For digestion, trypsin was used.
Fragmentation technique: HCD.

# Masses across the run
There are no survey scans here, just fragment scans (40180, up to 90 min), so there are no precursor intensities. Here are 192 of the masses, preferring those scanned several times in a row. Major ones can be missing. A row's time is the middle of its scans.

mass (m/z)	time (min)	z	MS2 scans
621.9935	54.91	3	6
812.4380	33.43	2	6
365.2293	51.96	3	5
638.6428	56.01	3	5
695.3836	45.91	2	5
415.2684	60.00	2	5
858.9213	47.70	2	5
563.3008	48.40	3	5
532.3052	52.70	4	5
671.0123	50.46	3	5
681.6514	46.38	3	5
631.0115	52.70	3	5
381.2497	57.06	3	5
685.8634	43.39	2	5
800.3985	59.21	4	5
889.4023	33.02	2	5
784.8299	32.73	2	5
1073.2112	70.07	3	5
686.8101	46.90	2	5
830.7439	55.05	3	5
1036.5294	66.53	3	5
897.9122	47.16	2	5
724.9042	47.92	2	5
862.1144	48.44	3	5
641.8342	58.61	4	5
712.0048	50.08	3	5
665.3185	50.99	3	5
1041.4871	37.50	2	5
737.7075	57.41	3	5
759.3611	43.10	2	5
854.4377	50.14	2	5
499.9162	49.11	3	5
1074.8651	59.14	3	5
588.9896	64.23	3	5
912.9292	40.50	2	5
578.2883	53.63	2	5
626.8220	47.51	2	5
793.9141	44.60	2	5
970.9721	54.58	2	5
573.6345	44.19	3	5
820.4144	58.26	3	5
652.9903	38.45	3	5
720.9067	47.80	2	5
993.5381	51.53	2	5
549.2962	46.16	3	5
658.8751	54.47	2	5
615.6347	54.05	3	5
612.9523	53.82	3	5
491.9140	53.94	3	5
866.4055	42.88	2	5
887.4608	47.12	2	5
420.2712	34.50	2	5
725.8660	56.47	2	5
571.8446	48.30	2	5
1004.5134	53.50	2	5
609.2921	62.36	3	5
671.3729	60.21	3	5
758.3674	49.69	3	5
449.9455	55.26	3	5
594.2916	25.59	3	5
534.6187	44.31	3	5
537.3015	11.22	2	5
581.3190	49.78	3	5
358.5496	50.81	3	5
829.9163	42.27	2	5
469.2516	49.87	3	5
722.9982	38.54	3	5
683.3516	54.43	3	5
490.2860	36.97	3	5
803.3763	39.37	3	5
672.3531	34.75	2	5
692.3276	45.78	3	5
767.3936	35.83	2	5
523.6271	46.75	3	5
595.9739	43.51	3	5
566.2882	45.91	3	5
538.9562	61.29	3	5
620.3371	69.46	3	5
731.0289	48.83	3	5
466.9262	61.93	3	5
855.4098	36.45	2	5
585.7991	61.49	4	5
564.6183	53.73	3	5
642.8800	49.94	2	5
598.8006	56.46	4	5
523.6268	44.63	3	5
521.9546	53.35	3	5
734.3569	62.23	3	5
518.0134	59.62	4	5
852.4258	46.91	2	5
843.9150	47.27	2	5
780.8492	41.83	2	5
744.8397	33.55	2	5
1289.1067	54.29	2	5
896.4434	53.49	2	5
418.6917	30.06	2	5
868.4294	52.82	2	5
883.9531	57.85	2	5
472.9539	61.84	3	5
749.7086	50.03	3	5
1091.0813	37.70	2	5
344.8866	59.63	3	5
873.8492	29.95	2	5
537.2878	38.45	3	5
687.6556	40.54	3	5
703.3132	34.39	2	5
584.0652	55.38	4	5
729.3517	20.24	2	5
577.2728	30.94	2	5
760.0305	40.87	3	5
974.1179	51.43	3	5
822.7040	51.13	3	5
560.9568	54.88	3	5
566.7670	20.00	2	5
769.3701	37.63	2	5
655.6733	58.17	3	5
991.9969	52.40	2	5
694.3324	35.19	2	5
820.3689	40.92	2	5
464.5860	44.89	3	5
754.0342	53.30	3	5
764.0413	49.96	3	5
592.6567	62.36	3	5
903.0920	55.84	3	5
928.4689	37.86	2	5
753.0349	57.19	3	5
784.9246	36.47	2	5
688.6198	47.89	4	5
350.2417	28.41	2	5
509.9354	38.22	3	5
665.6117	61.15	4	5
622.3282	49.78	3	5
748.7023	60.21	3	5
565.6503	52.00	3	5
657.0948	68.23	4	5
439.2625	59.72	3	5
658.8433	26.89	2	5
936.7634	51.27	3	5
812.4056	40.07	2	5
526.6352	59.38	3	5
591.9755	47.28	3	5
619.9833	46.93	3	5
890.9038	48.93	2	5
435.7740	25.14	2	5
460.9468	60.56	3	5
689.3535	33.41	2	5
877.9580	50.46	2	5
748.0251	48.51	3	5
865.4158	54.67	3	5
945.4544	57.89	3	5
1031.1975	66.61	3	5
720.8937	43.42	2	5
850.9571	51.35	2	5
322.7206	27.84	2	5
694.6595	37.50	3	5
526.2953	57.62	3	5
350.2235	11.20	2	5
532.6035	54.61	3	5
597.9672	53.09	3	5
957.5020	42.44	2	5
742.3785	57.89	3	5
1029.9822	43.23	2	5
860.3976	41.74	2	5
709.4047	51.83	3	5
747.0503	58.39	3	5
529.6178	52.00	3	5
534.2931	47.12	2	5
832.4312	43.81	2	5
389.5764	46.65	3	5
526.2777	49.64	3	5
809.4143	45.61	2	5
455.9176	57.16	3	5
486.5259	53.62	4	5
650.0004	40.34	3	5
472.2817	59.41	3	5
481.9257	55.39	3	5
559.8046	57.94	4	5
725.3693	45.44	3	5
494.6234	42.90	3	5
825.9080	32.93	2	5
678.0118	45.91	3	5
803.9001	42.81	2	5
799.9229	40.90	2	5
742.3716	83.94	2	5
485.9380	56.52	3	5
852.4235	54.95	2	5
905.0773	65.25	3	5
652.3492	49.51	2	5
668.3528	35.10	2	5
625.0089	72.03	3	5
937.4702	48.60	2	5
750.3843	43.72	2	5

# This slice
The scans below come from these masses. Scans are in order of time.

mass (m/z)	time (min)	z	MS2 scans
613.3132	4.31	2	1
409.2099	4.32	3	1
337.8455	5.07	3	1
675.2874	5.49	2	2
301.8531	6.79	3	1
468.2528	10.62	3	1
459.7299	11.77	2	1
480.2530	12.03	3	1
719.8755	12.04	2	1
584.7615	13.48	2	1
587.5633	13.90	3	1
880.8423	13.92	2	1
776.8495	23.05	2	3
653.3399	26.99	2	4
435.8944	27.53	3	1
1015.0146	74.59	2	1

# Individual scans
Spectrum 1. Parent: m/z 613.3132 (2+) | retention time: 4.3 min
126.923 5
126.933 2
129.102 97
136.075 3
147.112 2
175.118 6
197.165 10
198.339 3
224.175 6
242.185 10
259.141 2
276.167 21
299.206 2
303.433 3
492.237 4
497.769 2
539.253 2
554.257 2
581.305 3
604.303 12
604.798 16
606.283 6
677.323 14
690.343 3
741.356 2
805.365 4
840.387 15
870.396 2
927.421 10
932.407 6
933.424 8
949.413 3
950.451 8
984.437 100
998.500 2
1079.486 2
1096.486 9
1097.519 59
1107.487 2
Identified fragments: 175.12 [y1 +R], 276.17 [y2 +T], 492.24 [y4 +SE], 606.28 [y5 +N], 677.32 [y6 +A], 840.39 [y7 +Y], 927.42 [y8 +S], 984.44 [y9 +G], 1097.52 [y10 +L], 242.19 [b2 +KL], 299.21 [b3 +G], 950.45 [b9], 259.14 [y2-NH3], 224.18 [b2-H2O], 933.42 [b9-NH3], 604.30 [parent-H2O²⁺], 604.80 [parent-NH3²⁺], 136.08 [imm Y]
Sequence: KLGSYANSETR
Conf.: 99%
Competing matches: none in contention

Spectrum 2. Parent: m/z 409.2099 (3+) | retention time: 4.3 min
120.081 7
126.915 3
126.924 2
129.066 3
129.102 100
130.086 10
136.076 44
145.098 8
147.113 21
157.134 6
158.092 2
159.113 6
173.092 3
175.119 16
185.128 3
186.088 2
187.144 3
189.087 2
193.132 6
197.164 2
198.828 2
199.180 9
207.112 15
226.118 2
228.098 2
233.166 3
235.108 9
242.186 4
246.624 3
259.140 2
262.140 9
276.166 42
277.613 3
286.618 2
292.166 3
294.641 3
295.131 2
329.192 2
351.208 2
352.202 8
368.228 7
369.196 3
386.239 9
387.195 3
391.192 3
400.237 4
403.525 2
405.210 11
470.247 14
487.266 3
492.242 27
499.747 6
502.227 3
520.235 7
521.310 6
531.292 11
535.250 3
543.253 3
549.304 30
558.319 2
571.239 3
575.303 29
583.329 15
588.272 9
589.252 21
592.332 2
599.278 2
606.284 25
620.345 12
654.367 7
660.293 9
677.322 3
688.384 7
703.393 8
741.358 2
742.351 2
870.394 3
The same neutral mass as scan 1, in a different charge state and at about the same time. Recurring here: scan 1's b2, y1, y2, y4, y5 and y6.
Identified fragments: 175.12 [y1 +R], 276.17 [y2 +T], 405.21 [y3 +E], 492.24 [y4 +S], 246.62 [y4²⁺], 606.28 [y5 +N], 677.32 [y6 +A], 242.19 [b2 +KL], 386.24 [b4 +GS], 549.30 [b5 +Y], 620.35 [b6 +A], 158.09 [y1-NH3], 259.14 [y2-NH3], 387.20 [y3-H2O], 588.27 [y5-H2O], 589.25 [y5-NH3], 294.64 [y5-H2O²⁺], 295.13 [y5-NH3²⁺], 660.29 [y6-NH3], 368.23 [b4-H2O], 531.29 [b5-H2O], 521.31 [a5], 186.09 [AN internal], 207.11 [YA-CO internal], 235.11 [YA internal], 136.08 [imm Y]
Sequence: KLGSYANSETR
Conf.: 99%
Competing matches: none in contention

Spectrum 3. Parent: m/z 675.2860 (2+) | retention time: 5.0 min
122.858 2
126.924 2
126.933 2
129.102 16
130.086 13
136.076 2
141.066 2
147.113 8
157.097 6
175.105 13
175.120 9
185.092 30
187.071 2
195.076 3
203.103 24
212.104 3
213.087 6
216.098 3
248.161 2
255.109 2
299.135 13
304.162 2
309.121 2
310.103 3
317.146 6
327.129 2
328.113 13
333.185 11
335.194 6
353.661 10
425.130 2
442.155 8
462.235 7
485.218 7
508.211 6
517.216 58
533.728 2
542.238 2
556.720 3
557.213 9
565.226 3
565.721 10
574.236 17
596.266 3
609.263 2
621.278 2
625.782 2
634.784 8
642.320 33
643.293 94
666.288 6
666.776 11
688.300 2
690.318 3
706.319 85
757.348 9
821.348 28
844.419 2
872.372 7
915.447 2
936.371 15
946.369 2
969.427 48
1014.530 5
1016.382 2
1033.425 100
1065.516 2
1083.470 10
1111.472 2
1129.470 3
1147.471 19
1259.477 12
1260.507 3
Identified fragments: 175.12 [y1 +R], 333.19 [y3 +SA], 462.24 [y4 +E], 609.26 [y5 +M[Oxidation]], 706.32 [y6 +P], 353.66 [y6²⁺], 821.35 [y7 +D], 936.37 [y8 +D], 1033.43 [y9 +P], 517.22 [y9²⁺], 1147.47 [y10 +N], 574.24 [y10²⁺], 203.10 [b2 +TT], 317.15 [b3 +N], 642.32 [y6-CH4SO], 688.30 [y6-H2O], 757.35 [y7-CH4SO], 872.37 [y8-CH4SO], 969.43 [y9-CH4SO], 1016.38 [y9-NH3], 485.22 [y9-CH4SO²⁺], 508.21 [y9-H2O²⁺], 1083.47 [y10-CH4SO], 1129.47 [y10-H2O], 542.24 [y10-CH4SO²⁺], 565.23 [y10-H2O²⁺], 565.72 [y10-NH3²⁺], 185.09 [b2-H2O], 299.14 [b3-H2O], 175.11 [a2], 666.29 [parent-H2O²⁺], 666.78 [parent-NH3²⁺], 212.10 [NP internal], 213.09 [PD internal], 216.10 [TN internal], 327.13 [NPD internal], 328.11 [PDD internal], 442.16 [NPDD internal]
Sequence: TTNPDDPM[Oxidation]ESAR
Conf.: 99%
Competing matches: none in contention

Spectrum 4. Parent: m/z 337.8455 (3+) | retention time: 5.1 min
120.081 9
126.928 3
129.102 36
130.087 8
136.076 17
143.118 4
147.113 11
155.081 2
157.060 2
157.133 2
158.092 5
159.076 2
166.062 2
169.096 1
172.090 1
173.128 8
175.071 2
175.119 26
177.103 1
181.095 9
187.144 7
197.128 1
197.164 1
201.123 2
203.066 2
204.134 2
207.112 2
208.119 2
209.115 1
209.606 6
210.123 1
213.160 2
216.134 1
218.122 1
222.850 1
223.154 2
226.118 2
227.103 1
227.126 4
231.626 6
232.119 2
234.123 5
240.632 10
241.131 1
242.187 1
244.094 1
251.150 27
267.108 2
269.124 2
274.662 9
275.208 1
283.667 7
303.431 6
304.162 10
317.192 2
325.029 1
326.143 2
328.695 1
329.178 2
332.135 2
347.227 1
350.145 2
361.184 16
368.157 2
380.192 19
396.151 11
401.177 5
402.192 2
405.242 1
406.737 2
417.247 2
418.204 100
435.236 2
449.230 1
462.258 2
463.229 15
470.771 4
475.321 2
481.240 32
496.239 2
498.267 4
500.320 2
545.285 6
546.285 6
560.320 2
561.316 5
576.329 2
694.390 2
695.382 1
Identified fragments: 175.12 [y1 +R], 304.16 [y2 +E], 361.18 [y3 +G], 181.10 [y3²⁺], 418.20 [y4 +G], 209.61 [y4²⁺], 251.15 [b2 +LH], 380.19 [b3 +E], 481.24 [b4 +T], 158.09 [y1-NH3], 172.09 [y3-H2O²⁺], 401.18 [y4-NH3], 463.23 [b4-H2O], 232.12 [b4-H2O²⁺], 223.15 [a2], 244.09 [GGE internal], 267.11 [HE internal], 350.15 [HET-H2O internal], 368.16 [HET internal]
Sequence: LHETIGGER
Conf.: 99%
Competing matches: none in contention

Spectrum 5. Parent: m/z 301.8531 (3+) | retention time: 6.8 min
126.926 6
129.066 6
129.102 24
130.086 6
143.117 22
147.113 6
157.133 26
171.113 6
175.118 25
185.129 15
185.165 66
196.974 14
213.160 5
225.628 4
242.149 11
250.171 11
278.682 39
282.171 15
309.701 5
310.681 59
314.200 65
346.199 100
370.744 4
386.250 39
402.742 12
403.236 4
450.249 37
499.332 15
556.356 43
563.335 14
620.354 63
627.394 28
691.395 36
Identified fragments: 175.12 [y1 +R], 450.25 [y3 +M[Oxidation]K], 225.63 [y3²⁺], 563.34 [y4 +I], 282.17 [y4²⁺], 620.35 [y5 +G], 310.68 [y5²⁺], 691.40 [y6 +A], 346.20 [y6²⁺], 402.74 [y7²⁺ +I], 213.16 [b2 +VI], 386.25 [y3-CH4SO], 499.33 [y4-CH4SO], 250.17 [y4-CH4SO²⁺], 556.36 [y5-CH4SO], 278.68 [y5-CH4SO²⁺], 627.39 [y6-CH4SO], 314.20 [y6-CH4SO²⁺], 370.74 [y7-CH4SO²⁺], 185.17 [a2], 129.07 [AG internal], 143.12 [GI-CO internal], 157.13 [IA-CO internal], 171.11 [GI internal], 185.13 [IA internal], 242.15 [IAG internal]
Sequence: VIAGIM[Oxidation]KR
Conf.: 99%
Competing matches: none in contention

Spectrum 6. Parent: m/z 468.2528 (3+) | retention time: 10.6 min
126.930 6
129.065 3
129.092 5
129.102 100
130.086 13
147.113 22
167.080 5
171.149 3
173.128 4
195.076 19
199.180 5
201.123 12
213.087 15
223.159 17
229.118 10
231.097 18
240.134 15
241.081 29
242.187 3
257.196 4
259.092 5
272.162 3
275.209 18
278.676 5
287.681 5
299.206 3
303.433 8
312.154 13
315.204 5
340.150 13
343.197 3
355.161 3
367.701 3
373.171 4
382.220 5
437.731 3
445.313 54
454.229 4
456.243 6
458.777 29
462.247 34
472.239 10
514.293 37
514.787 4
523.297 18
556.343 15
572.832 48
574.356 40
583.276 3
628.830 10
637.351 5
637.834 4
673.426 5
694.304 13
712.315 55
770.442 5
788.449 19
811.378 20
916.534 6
Identified fragments: 147.11 [y1 +K], 275.21 [y2 +K], 445.31 [y4 +GL], 223.16 [y4²⁺], 574.36 [y5 +E], 287.68 [y5²⁺], 673.43 [y6 +V], 788.45 [y7 +D], 458.78 [y8²⁺ +K], 523.30 [y9²⁺ +E], 572.83 [y10²⁺ +V], 637.35 [y11²⁺ +E], 259.09 [b2 +EE], 628.83 [b11²⁺], 129.10 [y1-H2O], 130.09 [y1-NH3], 257.20 [y2-H2O], 556.34 [y5-H2O], 278.68 [y5-H2O²⁺], 770.44 [y7-H2O], 514.29 [y9-H2O²⁺], 514.79 [y9-NH3²⁺], 241.08 [b2-H2O], 340.15 [b3-H2O], 712.32 [b6-H2O], 811.38 [b7-H2O], 231.10 [a2], 462.25 [parent-H2O³⁺], 201.12 [EV-CO internal], 229.12 [EV internal], 242.19 [LK internal], 299.21 [GLK internal], 343.20 [KDV internal], 355.16 [EKD-H2O internal], 373.17 [EKD internal], 472.24 [VEKD internal]
Sequence: EEVEKDVEGLKK
Conf.: 99%
Competing matches: none in contention

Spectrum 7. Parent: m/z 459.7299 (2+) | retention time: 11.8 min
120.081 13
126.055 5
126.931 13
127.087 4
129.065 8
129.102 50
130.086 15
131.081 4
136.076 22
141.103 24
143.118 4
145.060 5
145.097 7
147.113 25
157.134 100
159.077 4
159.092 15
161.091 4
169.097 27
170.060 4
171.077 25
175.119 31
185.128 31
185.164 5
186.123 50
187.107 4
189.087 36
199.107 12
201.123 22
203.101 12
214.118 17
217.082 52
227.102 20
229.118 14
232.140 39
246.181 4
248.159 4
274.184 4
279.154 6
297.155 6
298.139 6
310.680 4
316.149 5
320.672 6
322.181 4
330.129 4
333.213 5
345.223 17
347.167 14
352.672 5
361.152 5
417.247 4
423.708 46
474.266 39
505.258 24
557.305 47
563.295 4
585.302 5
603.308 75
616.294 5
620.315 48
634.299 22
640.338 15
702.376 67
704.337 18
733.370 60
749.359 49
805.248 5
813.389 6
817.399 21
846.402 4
Identified fragments: 175.12 [y1 +R], 274.18 [y2 +V], 345.22 [y3 +A], 474.27 [y4 +E], 603.31 [y5 +E], 702.38 [y6 +V], 817.40 [y7 +D], 217.08 [b2 +TD], 316.15 [b3 +V], 585.30 [y5-H2O], 298.14 [b3-H2O], 189.09 [a2], 330.13 [EEA internal]
Sequence: TDVEEAVR
Conf.: 99%
Competing matches: none in contention

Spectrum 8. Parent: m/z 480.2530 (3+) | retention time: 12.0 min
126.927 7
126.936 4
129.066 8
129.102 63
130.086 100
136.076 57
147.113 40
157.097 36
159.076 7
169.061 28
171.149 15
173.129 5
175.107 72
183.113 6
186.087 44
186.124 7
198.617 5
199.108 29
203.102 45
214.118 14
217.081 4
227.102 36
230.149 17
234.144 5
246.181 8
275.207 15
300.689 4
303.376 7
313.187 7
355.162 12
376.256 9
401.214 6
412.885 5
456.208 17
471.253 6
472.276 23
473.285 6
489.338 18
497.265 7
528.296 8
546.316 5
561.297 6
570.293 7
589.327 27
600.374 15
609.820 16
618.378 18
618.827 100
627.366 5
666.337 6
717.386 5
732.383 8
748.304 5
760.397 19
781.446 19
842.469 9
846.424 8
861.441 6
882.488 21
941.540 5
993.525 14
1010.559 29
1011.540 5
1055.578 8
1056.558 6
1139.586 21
Identified fragments: 147.11 [y1 +K], 275.21 [y2 +K], 376.26 [y3 +T], 489.34 [y4 +L], 618.38 [y5 +E], 781.45 [y6 +Y], 882.49 [y7 +T], 1010.56 [y8 +Q], 1139.59 [y9 +E], 570.29 [y9²⁺], 618.83 [y10²⁺ +P], 412.89 [y10³⁺], 203.10 [b2 +TT], 129.10 [y1-H2O], 130.09 [y1-NH3], 600.37 [y5-H2O], 300.69 [y5-H2O²⁺], 993.53 [y8-NH3], 497.27 [y8-NH3²⁺], 561.30 [y9-H2O²⁺], 609.82 [y10-H2O²⁺], 175.11 [a2], 199.11 [TP internal], 227.10 [PE internal], 230.15 [TK internal], 355.16 [PEQ internal], 456.21 [TPEQ internal], 136.08 [imm Y]
Sequence: TTPEQTYELTKK
Conf.: 99%
Competing matches: none in contention
Another precursor seems to contribute: GQVVNVNQKPEVK [z=3] - 186.09 [b2], 246.18 [y2], 472.28 [y4], 842.47 [y7], 941.54 [y8], 1055.58 [y9]

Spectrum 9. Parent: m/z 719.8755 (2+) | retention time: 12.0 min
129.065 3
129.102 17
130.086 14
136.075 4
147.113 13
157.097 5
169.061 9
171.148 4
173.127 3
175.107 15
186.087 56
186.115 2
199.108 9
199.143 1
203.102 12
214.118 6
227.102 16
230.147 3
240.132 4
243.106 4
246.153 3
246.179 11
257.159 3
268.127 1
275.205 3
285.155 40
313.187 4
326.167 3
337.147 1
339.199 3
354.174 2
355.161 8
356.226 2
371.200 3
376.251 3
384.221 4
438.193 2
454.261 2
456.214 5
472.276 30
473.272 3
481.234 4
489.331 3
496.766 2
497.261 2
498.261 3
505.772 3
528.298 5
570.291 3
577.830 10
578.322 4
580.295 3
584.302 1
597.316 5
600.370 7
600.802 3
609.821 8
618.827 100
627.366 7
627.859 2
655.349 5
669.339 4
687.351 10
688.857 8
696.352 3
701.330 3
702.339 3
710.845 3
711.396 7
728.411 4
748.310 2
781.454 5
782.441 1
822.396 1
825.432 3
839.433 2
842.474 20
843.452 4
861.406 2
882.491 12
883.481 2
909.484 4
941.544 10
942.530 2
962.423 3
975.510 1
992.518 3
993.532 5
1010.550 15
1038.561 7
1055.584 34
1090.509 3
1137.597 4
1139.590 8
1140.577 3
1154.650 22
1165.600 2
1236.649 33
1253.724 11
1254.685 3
Same neutral mass as scan 8, at another charge and at about the same time. The peaks in common include scan 8's y3, y4, y6, y7, y8, y9, y9²⁺ and y10²⁺.
Identified fragments: 147.11 [y1 +K], 275.21 [y2 +K], 376.25 [y3 +T], 489.33 [y4 +L], 781.45 [y6 +YE], 882.49 [y7 +T], 1010.55 [y8 +Q], 505.77 [y8²⁺], 1139.59 [y9 +E], 570.29 [y9²⁺], 1236.65 [y10 +P], 618.83 [y10²⁺], 669.34 [y11²⁺ +T], 203.10 [b2 +TT], 129.10 [y1-H2O], 130.09 [y1-NH3], 600.37 [y5-H2O], 993.53 [y8-NH3], 496.77 [y8-H2O²⁺], 497.26 [y8-NH3²⁺], 609.82 [y10-H2O²⁺], 175.11 [a2], 337.15 [PEQ-H2O internal], 355.16 [PEQ internal], 748.31 [PEQTYE internal], 136.08 [imm Y]
Sequence: TTPEQTYELTKK
Conf.: 99%
Competing matches: none in contention
Another precursor seems to contribute: GQVVNVNQKPEVK [z=2] - 186.09 [b2], 246.18 [y2], 285.16 [b3], 384.22 [b4], 472.28 [y4], 839.43 [b8], 842.47 [y7], 941.54 [y8], 1055.58 [y9], 1154.65 [y10], 1253.72 [y11]

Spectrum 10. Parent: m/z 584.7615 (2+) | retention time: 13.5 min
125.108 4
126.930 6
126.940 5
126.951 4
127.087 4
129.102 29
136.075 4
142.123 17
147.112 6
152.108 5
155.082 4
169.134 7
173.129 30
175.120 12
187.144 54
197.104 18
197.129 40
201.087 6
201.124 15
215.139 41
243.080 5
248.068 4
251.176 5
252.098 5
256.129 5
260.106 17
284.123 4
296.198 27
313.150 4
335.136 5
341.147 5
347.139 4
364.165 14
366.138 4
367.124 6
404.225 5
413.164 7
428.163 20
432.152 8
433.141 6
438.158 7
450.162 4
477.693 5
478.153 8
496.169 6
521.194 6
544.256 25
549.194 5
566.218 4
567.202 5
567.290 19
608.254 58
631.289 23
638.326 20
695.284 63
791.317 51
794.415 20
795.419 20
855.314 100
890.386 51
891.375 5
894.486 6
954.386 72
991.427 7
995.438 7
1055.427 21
Identified fragments: 147.11 [y1 +K], 364.17 [y3 +GC[Carbamidomethyl]], 608.25 [y5 +PM[Oxidation]], 695.28 [y6 +S], 855.31 [y7 +C[Carbamidomethyl]], 428.16 [y7²⁺], 954.39 [y8 +V], 477.69 [y8²⁺], 1055.43 [y9 +T], 215.14 [b2 +LT], 129.10 [y1-H2O], 347.14 [y3-NH3], 544.26 [y5-CH4SO], 631.29 [y6-CH4SO], 791.32 [y7-CH4SO], 890.39 [y8-CH4SO], 991.43 [y9-CH4SO], 197.13 [b2-H2O], 296.20 [b3-H2O], 187.14 [a2], 173.13 [TV-CO internal], 201.12 [TV internal], 248.07 [C[Carbamidomethyl]S internal], 260.11 [VC[Carbamidomethyl] internal]
Sequence: LTVC[Carbamidomethyl]SPM[Oxidation]GC[Carbamidomethyl]K
Conf.: 99%
Competing matches: none in contention

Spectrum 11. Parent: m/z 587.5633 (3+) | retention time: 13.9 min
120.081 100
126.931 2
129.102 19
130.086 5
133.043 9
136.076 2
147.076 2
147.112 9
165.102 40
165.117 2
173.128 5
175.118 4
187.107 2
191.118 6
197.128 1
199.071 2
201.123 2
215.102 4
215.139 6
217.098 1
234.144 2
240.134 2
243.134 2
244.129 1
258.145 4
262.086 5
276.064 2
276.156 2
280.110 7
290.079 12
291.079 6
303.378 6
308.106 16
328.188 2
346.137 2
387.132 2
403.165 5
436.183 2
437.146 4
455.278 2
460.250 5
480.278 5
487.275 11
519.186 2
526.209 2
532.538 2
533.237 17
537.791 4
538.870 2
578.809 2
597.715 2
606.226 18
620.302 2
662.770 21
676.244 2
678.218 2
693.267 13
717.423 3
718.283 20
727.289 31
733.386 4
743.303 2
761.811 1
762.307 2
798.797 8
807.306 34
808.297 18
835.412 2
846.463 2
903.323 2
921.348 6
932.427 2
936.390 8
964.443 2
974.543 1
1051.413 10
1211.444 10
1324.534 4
Identified fragments: 147.11 [y1 +K], 276.16 [y2 +E], 436.18 [y3 +C[Carbamidomethyl]], 533.24 [y4 +P], 693.27 [y5 +C[Carbamidomethyl]], 808.30 [y6 +D], 936.39 [y7 +K], 1051.41 [y8 +D], 526.21 [y8²⁺], 1211.44 [y9 +C[Carbamidomethyl]], 606.23 [y9²⁺], 1324.53 [y10 +L], 662.77 [y10²⁺], 727.29 [y11²⁺ +E], 807.31 [y12²⁺ +C[Carbamidomethyl]], 308.11 [b2 +FC[Carbamidomethyl]], 437.15 [b3 +E], 129.10 [y1-H2O], 130.09 [y1-NH3], 258.15 [y2-H2O], 676.24 [y5-NH3], 597.72 [y9-NH3²⁺], 718.28 [y11-H2O²⁺], 280.11 [a2], 215.14 [EL-CO internal], 243.13 [EL internal], 244.13 [DK internal], 262.09 [C[Carbamidomethyl]E-CO internal], 276.06 [C[Carbamidomethyl]D internal], 290.08 [C[Carbamidomethyl]E internal], 387.13 [PC[Carbamidomethyl]E internal], 403.17 [C[Carbamidomethyl]EL internal], 519.19 [C[Carbamidomethyl]DKD internal], 120.08 [imm F], 133.04 [imm C(cam)]
Sequence: FC[Carbamidomethyl]ELC[Carbamidomethyl]DKDC[Carbamidomethyl]PC[Carbamidomethyl]EK
Conf.: 99%
Competing matches: none in contention

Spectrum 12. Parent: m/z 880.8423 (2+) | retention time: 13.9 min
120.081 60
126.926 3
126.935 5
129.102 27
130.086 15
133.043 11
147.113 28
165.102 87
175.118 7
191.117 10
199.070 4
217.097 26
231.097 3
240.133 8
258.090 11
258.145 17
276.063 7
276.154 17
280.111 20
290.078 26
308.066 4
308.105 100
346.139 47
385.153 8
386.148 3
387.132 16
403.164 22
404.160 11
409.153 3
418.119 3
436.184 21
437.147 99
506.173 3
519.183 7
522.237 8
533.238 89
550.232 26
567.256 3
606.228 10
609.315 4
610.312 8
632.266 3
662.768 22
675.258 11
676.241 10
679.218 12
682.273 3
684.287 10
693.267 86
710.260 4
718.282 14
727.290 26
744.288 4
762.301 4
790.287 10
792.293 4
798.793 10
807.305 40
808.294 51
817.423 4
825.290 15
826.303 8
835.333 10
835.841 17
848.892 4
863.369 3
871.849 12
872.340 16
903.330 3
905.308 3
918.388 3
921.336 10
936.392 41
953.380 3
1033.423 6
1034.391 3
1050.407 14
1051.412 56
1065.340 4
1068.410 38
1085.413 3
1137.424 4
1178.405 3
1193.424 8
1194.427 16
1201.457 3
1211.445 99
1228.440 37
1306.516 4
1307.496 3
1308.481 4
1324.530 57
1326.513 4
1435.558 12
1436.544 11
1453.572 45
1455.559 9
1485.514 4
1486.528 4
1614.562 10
Same neutral mass as scan 11, at another charge and at about the same time. Recurring here: that scan's y7, y8, y9, y9²⁺, y10, y10²⁺, y11²⁺ and y12²⁺.
Identified fragments: 147.11 [y1 +K], 276.15 [y2 +E], 436.18 [y3 +C[Carbamidomethyl]], 533.24 [y4 +P], 693.27 [y5 +C[Carbamidomethyl]], 808.29 [y6 +D], 936.39 [y7 +K], 1051.41 [y8 +D], 1211.45 [y9 +C[Carbamidomethyl]], 606.23 [y9²⁺], 1324.53 [y10 +L], 662.77 [y10²⁺], 1453.57 [y11 +E], 727.29 [y11²⁺], 807.31 [y12²⁺ +C[Carbamidomethyl]], 308.11 [b2 +FC[Carbamidomethyl]], 437.15 [b3 +E], 550.23 [b4 +L], 710.26 [b5 +C[Carbamidomethyl]], 825.29 [b6 +D], 953.38 [b7 +K], 1068.41 [b8 +D], 1228.44 [b9 +C[Carbamidomethyl]], 1485.51 [b11 +PC[Carbamidomethyl]], 1614.56 [b12 +E], 129.10 [y1-H2O], 130.09 [y1-NH3], 258.15 [y2-H2O], 675.26 [y5-H2O], 676.24 [y5-NH3], 790.29 [y6-H2O], 1034.39 [y8-NH3], 1193.42 [y9-H2O], 1194.43 [y9-NH3], 1306.52 [y10-H2O], 1435.56 [y11-H2O], 1436.54 [y11-NH3], 718.28 [y11-H2O²⁺], 1050.41 [b8-H2O], 280.11 [a2], 409.15 [a3], 522.24 [a4], 258.09 [C[Carbamidomethyl]P internal], 276.06 [C[Carbamidomethyl]D internal], 290.08 [C[Carbamidomethyl]E internal], 385.15 [C[Carbamidomethyl]EL-H2O internal], 387.13 [PC[Carbamidomethyl]E internal], 403.16 [C[Carbamidomethyl]EL internal], 404.16 [C[Carbamidomethyl]DK internal], 418.12 [C[Carbamidomethyl]PC[Carbamidomethyl] internal], 519.18 [C[Carbamidomethyl]DKD internal], 120.08 [imm F], 133.04 [imm C(cam)], 1486.53 [b11 13C]
Sequence: FC[Carbamidomethyl]ELC[Carbamidomethyl]DKDC[Carbamidomethyl]PC[Carbamidomethyl]EK
Conf.: 99%
Competing matches: none in contention

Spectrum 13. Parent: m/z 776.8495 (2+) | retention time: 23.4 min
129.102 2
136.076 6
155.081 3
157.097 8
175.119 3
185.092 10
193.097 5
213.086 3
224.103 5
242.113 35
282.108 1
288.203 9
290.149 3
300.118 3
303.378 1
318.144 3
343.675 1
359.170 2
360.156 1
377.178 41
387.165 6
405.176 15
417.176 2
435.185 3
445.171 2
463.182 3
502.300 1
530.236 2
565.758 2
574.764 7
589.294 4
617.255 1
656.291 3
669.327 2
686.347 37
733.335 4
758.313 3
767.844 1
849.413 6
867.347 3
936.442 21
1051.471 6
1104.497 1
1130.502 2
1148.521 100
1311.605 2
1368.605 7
Identified fragments: 175.12 [y1 +R], 589.29 [y5], 686.35 [y6 +P], 849.41 [y7 +Y], 936.44 [y8 +S], 1051.47 [y9 +D], 1148.52 [y10 +P], 574.76 [y10²⁺], 656.29 [y11²⁺ +Y], 1368.61 [y12 +G], 733.34 [y13²⁺ +P], 185.09 [b2 +SP], 242.11 [b3 +G], 405.18 [b4 +Y], 617.26 [b6 +PD], 867.35 [b8 +SY], 1130.50 [y10-H2O], 565.76 [y10-H2O²⁺], 224.10 [b3-H2O], 387.17 [b4-H2O], 157.10 [a2], 767.84 [parent-H2O²⁺], 155.08 [PG internal], 213.09 [PD internal], 282.11 [PDS-H2O internal], 300.12 [PDS internal], 318.14 [PGY internal], 463.18 [YPDS internal], 136.08 [imm Y]
Sequence: SPGYPDSYPPDTTR
Conf.: 99%
Competing matches: none in contention

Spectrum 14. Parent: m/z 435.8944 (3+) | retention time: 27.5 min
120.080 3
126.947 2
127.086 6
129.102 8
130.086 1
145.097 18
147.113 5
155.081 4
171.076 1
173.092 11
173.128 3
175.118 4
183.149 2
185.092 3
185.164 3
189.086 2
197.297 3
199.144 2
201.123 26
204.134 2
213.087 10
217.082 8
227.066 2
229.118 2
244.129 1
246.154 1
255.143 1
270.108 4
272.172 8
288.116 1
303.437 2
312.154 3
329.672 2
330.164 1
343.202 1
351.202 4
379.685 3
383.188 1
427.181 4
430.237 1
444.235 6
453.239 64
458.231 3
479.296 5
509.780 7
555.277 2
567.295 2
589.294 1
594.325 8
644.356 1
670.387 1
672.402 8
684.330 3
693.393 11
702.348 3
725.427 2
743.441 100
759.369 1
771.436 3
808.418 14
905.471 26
Identified fragments: 147.11 [y1 +K], 204.13 [y2 +G], 351.20 [y3 +F], 479.30 [y4 +K], 594.33 [y5 +D], 693.39 [y6 +V], 808.42 [y7 +D], 905.47 [y8 +P], 453.24 [y8²⁺], 509.78 [y9²⁺ +L], 567.30 [y10²⁺ +D], 173.09 [b2 +AT], 288.12 [b3 +D], 129.10 [y1-H2O], 130.09 [y1-NH3], 444.24 [y8-H2O²⁺], 155.08 [b2-H2O], 270.11 [b3-H2O], 383.19 [b4-H2O], 145.10 [a2], 185.09 [PD-CO internal], 189.09 [TD-CO internal], 201.12 [DL-CO internal], 213.09 [PD internal], 217.08 [TD internal], 229.12 [DL internal], 244.13 [DK internal], 312.15 [PDV internal], 330.16 [TDL internal], 427.18 [PDVD internal], 555.28 [PDVDK internal], 702.35 [PDVDKF internal], 120.08 [imm F]
Sequence: ATDLPDVDKFGK
Conf.: 99%
Competing matches: none in contention

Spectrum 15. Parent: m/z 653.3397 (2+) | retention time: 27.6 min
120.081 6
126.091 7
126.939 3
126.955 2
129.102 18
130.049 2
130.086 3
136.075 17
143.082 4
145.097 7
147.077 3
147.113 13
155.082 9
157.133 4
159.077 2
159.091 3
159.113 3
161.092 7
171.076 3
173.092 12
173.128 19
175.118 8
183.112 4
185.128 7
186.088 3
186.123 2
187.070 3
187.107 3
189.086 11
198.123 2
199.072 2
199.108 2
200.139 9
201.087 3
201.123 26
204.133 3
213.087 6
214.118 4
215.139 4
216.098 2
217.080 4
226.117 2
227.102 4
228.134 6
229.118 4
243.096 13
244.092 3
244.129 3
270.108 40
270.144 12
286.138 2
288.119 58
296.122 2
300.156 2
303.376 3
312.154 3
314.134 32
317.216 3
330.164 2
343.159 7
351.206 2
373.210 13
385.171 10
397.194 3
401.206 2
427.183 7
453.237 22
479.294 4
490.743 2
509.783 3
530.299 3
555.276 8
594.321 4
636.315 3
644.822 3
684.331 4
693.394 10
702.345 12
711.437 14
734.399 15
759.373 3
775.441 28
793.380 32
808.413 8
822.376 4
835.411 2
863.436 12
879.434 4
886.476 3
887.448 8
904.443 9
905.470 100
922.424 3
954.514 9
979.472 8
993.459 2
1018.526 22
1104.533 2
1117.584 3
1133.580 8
The same neutral mass as scan 14, in a different charge state and at about the same time. Shared peaks include that scan's y3, y4, y5, y6, y7, y8, y8²⁺ and y9²⁺.
Identified fragments: 147.11 [y1 +K], 204.13 [y2 +G], 351.21 [y3 +F], 479.29 [y4 +K], 594.32 [y5 +D], 693.39 [y6 +V], 808.41 [y7 +D], 905.47 [y8 +P], 453.24 [y8²⁺], 509.78 [y9²⁺ +L], 1133.58 [y10 +D], 173.09 [b2 +AT], 288.12 [b3 +D], 401.21 [b4 +L], 129.10 [y1-H2O], 130.09 [y1-NH3], 186.12 [y2-H2O], 187.11 [y2-NH3], 887.45 [y8-H2O], 155.08 [b2-H2O], 270.11 [b3-H2O], 145.10 [a2], 373.21 [a4], 644.82 [parent-NH3²⁺], 312.15 [PDV internal], 330.16 [TDL internal], 427.18 [PDVD internal], 555.28 [PDVDK internal], 702.35 [PDVDKF internal], 120.08 [imm F]
Sequence: ATDLPDVDKFGK
Conf.: 99%
Competing matches: none in contention

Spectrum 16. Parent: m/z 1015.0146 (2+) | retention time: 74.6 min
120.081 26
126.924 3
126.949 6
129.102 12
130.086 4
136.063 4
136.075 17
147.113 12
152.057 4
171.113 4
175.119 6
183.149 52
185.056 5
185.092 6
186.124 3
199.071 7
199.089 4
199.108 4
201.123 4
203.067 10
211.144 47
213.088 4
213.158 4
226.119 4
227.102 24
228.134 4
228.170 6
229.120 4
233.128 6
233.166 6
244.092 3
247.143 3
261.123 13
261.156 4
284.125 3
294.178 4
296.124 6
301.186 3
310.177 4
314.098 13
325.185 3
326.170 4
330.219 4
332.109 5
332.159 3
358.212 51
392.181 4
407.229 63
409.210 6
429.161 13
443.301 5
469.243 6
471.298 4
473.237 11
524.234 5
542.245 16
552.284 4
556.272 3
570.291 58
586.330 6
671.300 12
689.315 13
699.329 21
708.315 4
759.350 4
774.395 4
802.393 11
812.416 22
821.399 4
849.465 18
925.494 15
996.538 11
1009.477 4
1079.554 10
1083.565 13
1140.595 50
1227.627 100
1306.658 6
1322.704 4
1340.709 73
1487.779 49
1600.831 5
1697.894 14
Identified fragments: 147.11 [y1 +K], 310.18 [y2 +Y], 407.23 [y3 +P], 570.29 [y4 +Y], 699.33 [y5 +E], 812.42 [y6 +L], 925.49 [y7 +L], 996.54 [y8 +A], 1083.57 [y9 +S], 1140.60 [y10 +G], 1227.63 [y11 +S], 1340.71 [y12 +L], 1487.78 [y13 +F], 1697.89 [y15 +PL], 849.47 [y15²⁺], 203.07 [b2 +DS], 332.11 [b3 +E], 429.16 [b4 +P], 542.25 [b5 +L], 689.32 [b6 +F], 802.39 [b7 +L], 129.10 [y1-H2O], 130.09 [y1-NH3], 552.28 [y4-H2O], 1322.70 [y12-H2O], 185.06 [b2-H2O], 314.10 [b3-H2O], 524.23 [b5-H2O], 671.30 [b6-H2O], 183.15 [PL-CO internal], 199.11 [EP-CO internal], 201.12 [LS internal], 211.14 [PL internal], 227.10 [EP internal], 233.13 [YP-CO internal], 261.12 [YP internal], 358.21 [PLF internal], 471.30 [PLFL internal], 120.08 [imm F], 136.08 [imm Y]
Sequence: DSEPLFLSGSALLEYPYK
Conf.: 99%
Competing matches: none in contention

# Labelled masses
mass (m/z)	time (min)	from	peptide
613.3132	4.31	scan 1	KLGSYANSETR
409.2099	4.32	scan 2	KLGSYANSETR
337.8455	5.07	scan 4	LHETIGGER
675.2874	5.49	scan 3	TTNPDDPM[Oxidation]ESAR
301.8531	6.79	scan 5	VIAGIM[Oxidation]KR
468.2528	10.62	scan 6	EEVEKDVEGLKK
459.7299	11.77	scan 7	TDVEEAVR
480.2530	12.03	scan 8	TTPEQTYELTKK
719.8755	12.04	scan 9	TTPEQTYELTKK
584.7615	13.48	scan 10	LTVC[Carbamidomethyl]SPM[Oxidation]GC[Carbamidomethyl]K
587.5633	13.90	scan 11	FC[Carbamidomethyl]ELC[Carbamidomethyl]DKDC[Carbamidomethyl]PC[Carbamidomethyl]EK
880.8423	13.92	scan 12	FC[Carbamidomethyl]ELC[Carbamidomethyl]DKDC[Carbamidomethyl]PC[Carbamidomethyl]EK
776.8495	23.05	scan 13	SPGYPDSYPPDTTR
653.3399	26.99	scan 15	ATDLPDVDKFGK
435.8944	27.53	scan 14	ATDLPDVDKFGK
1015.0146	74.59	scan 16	DSEPLFLSGSALLEYPYK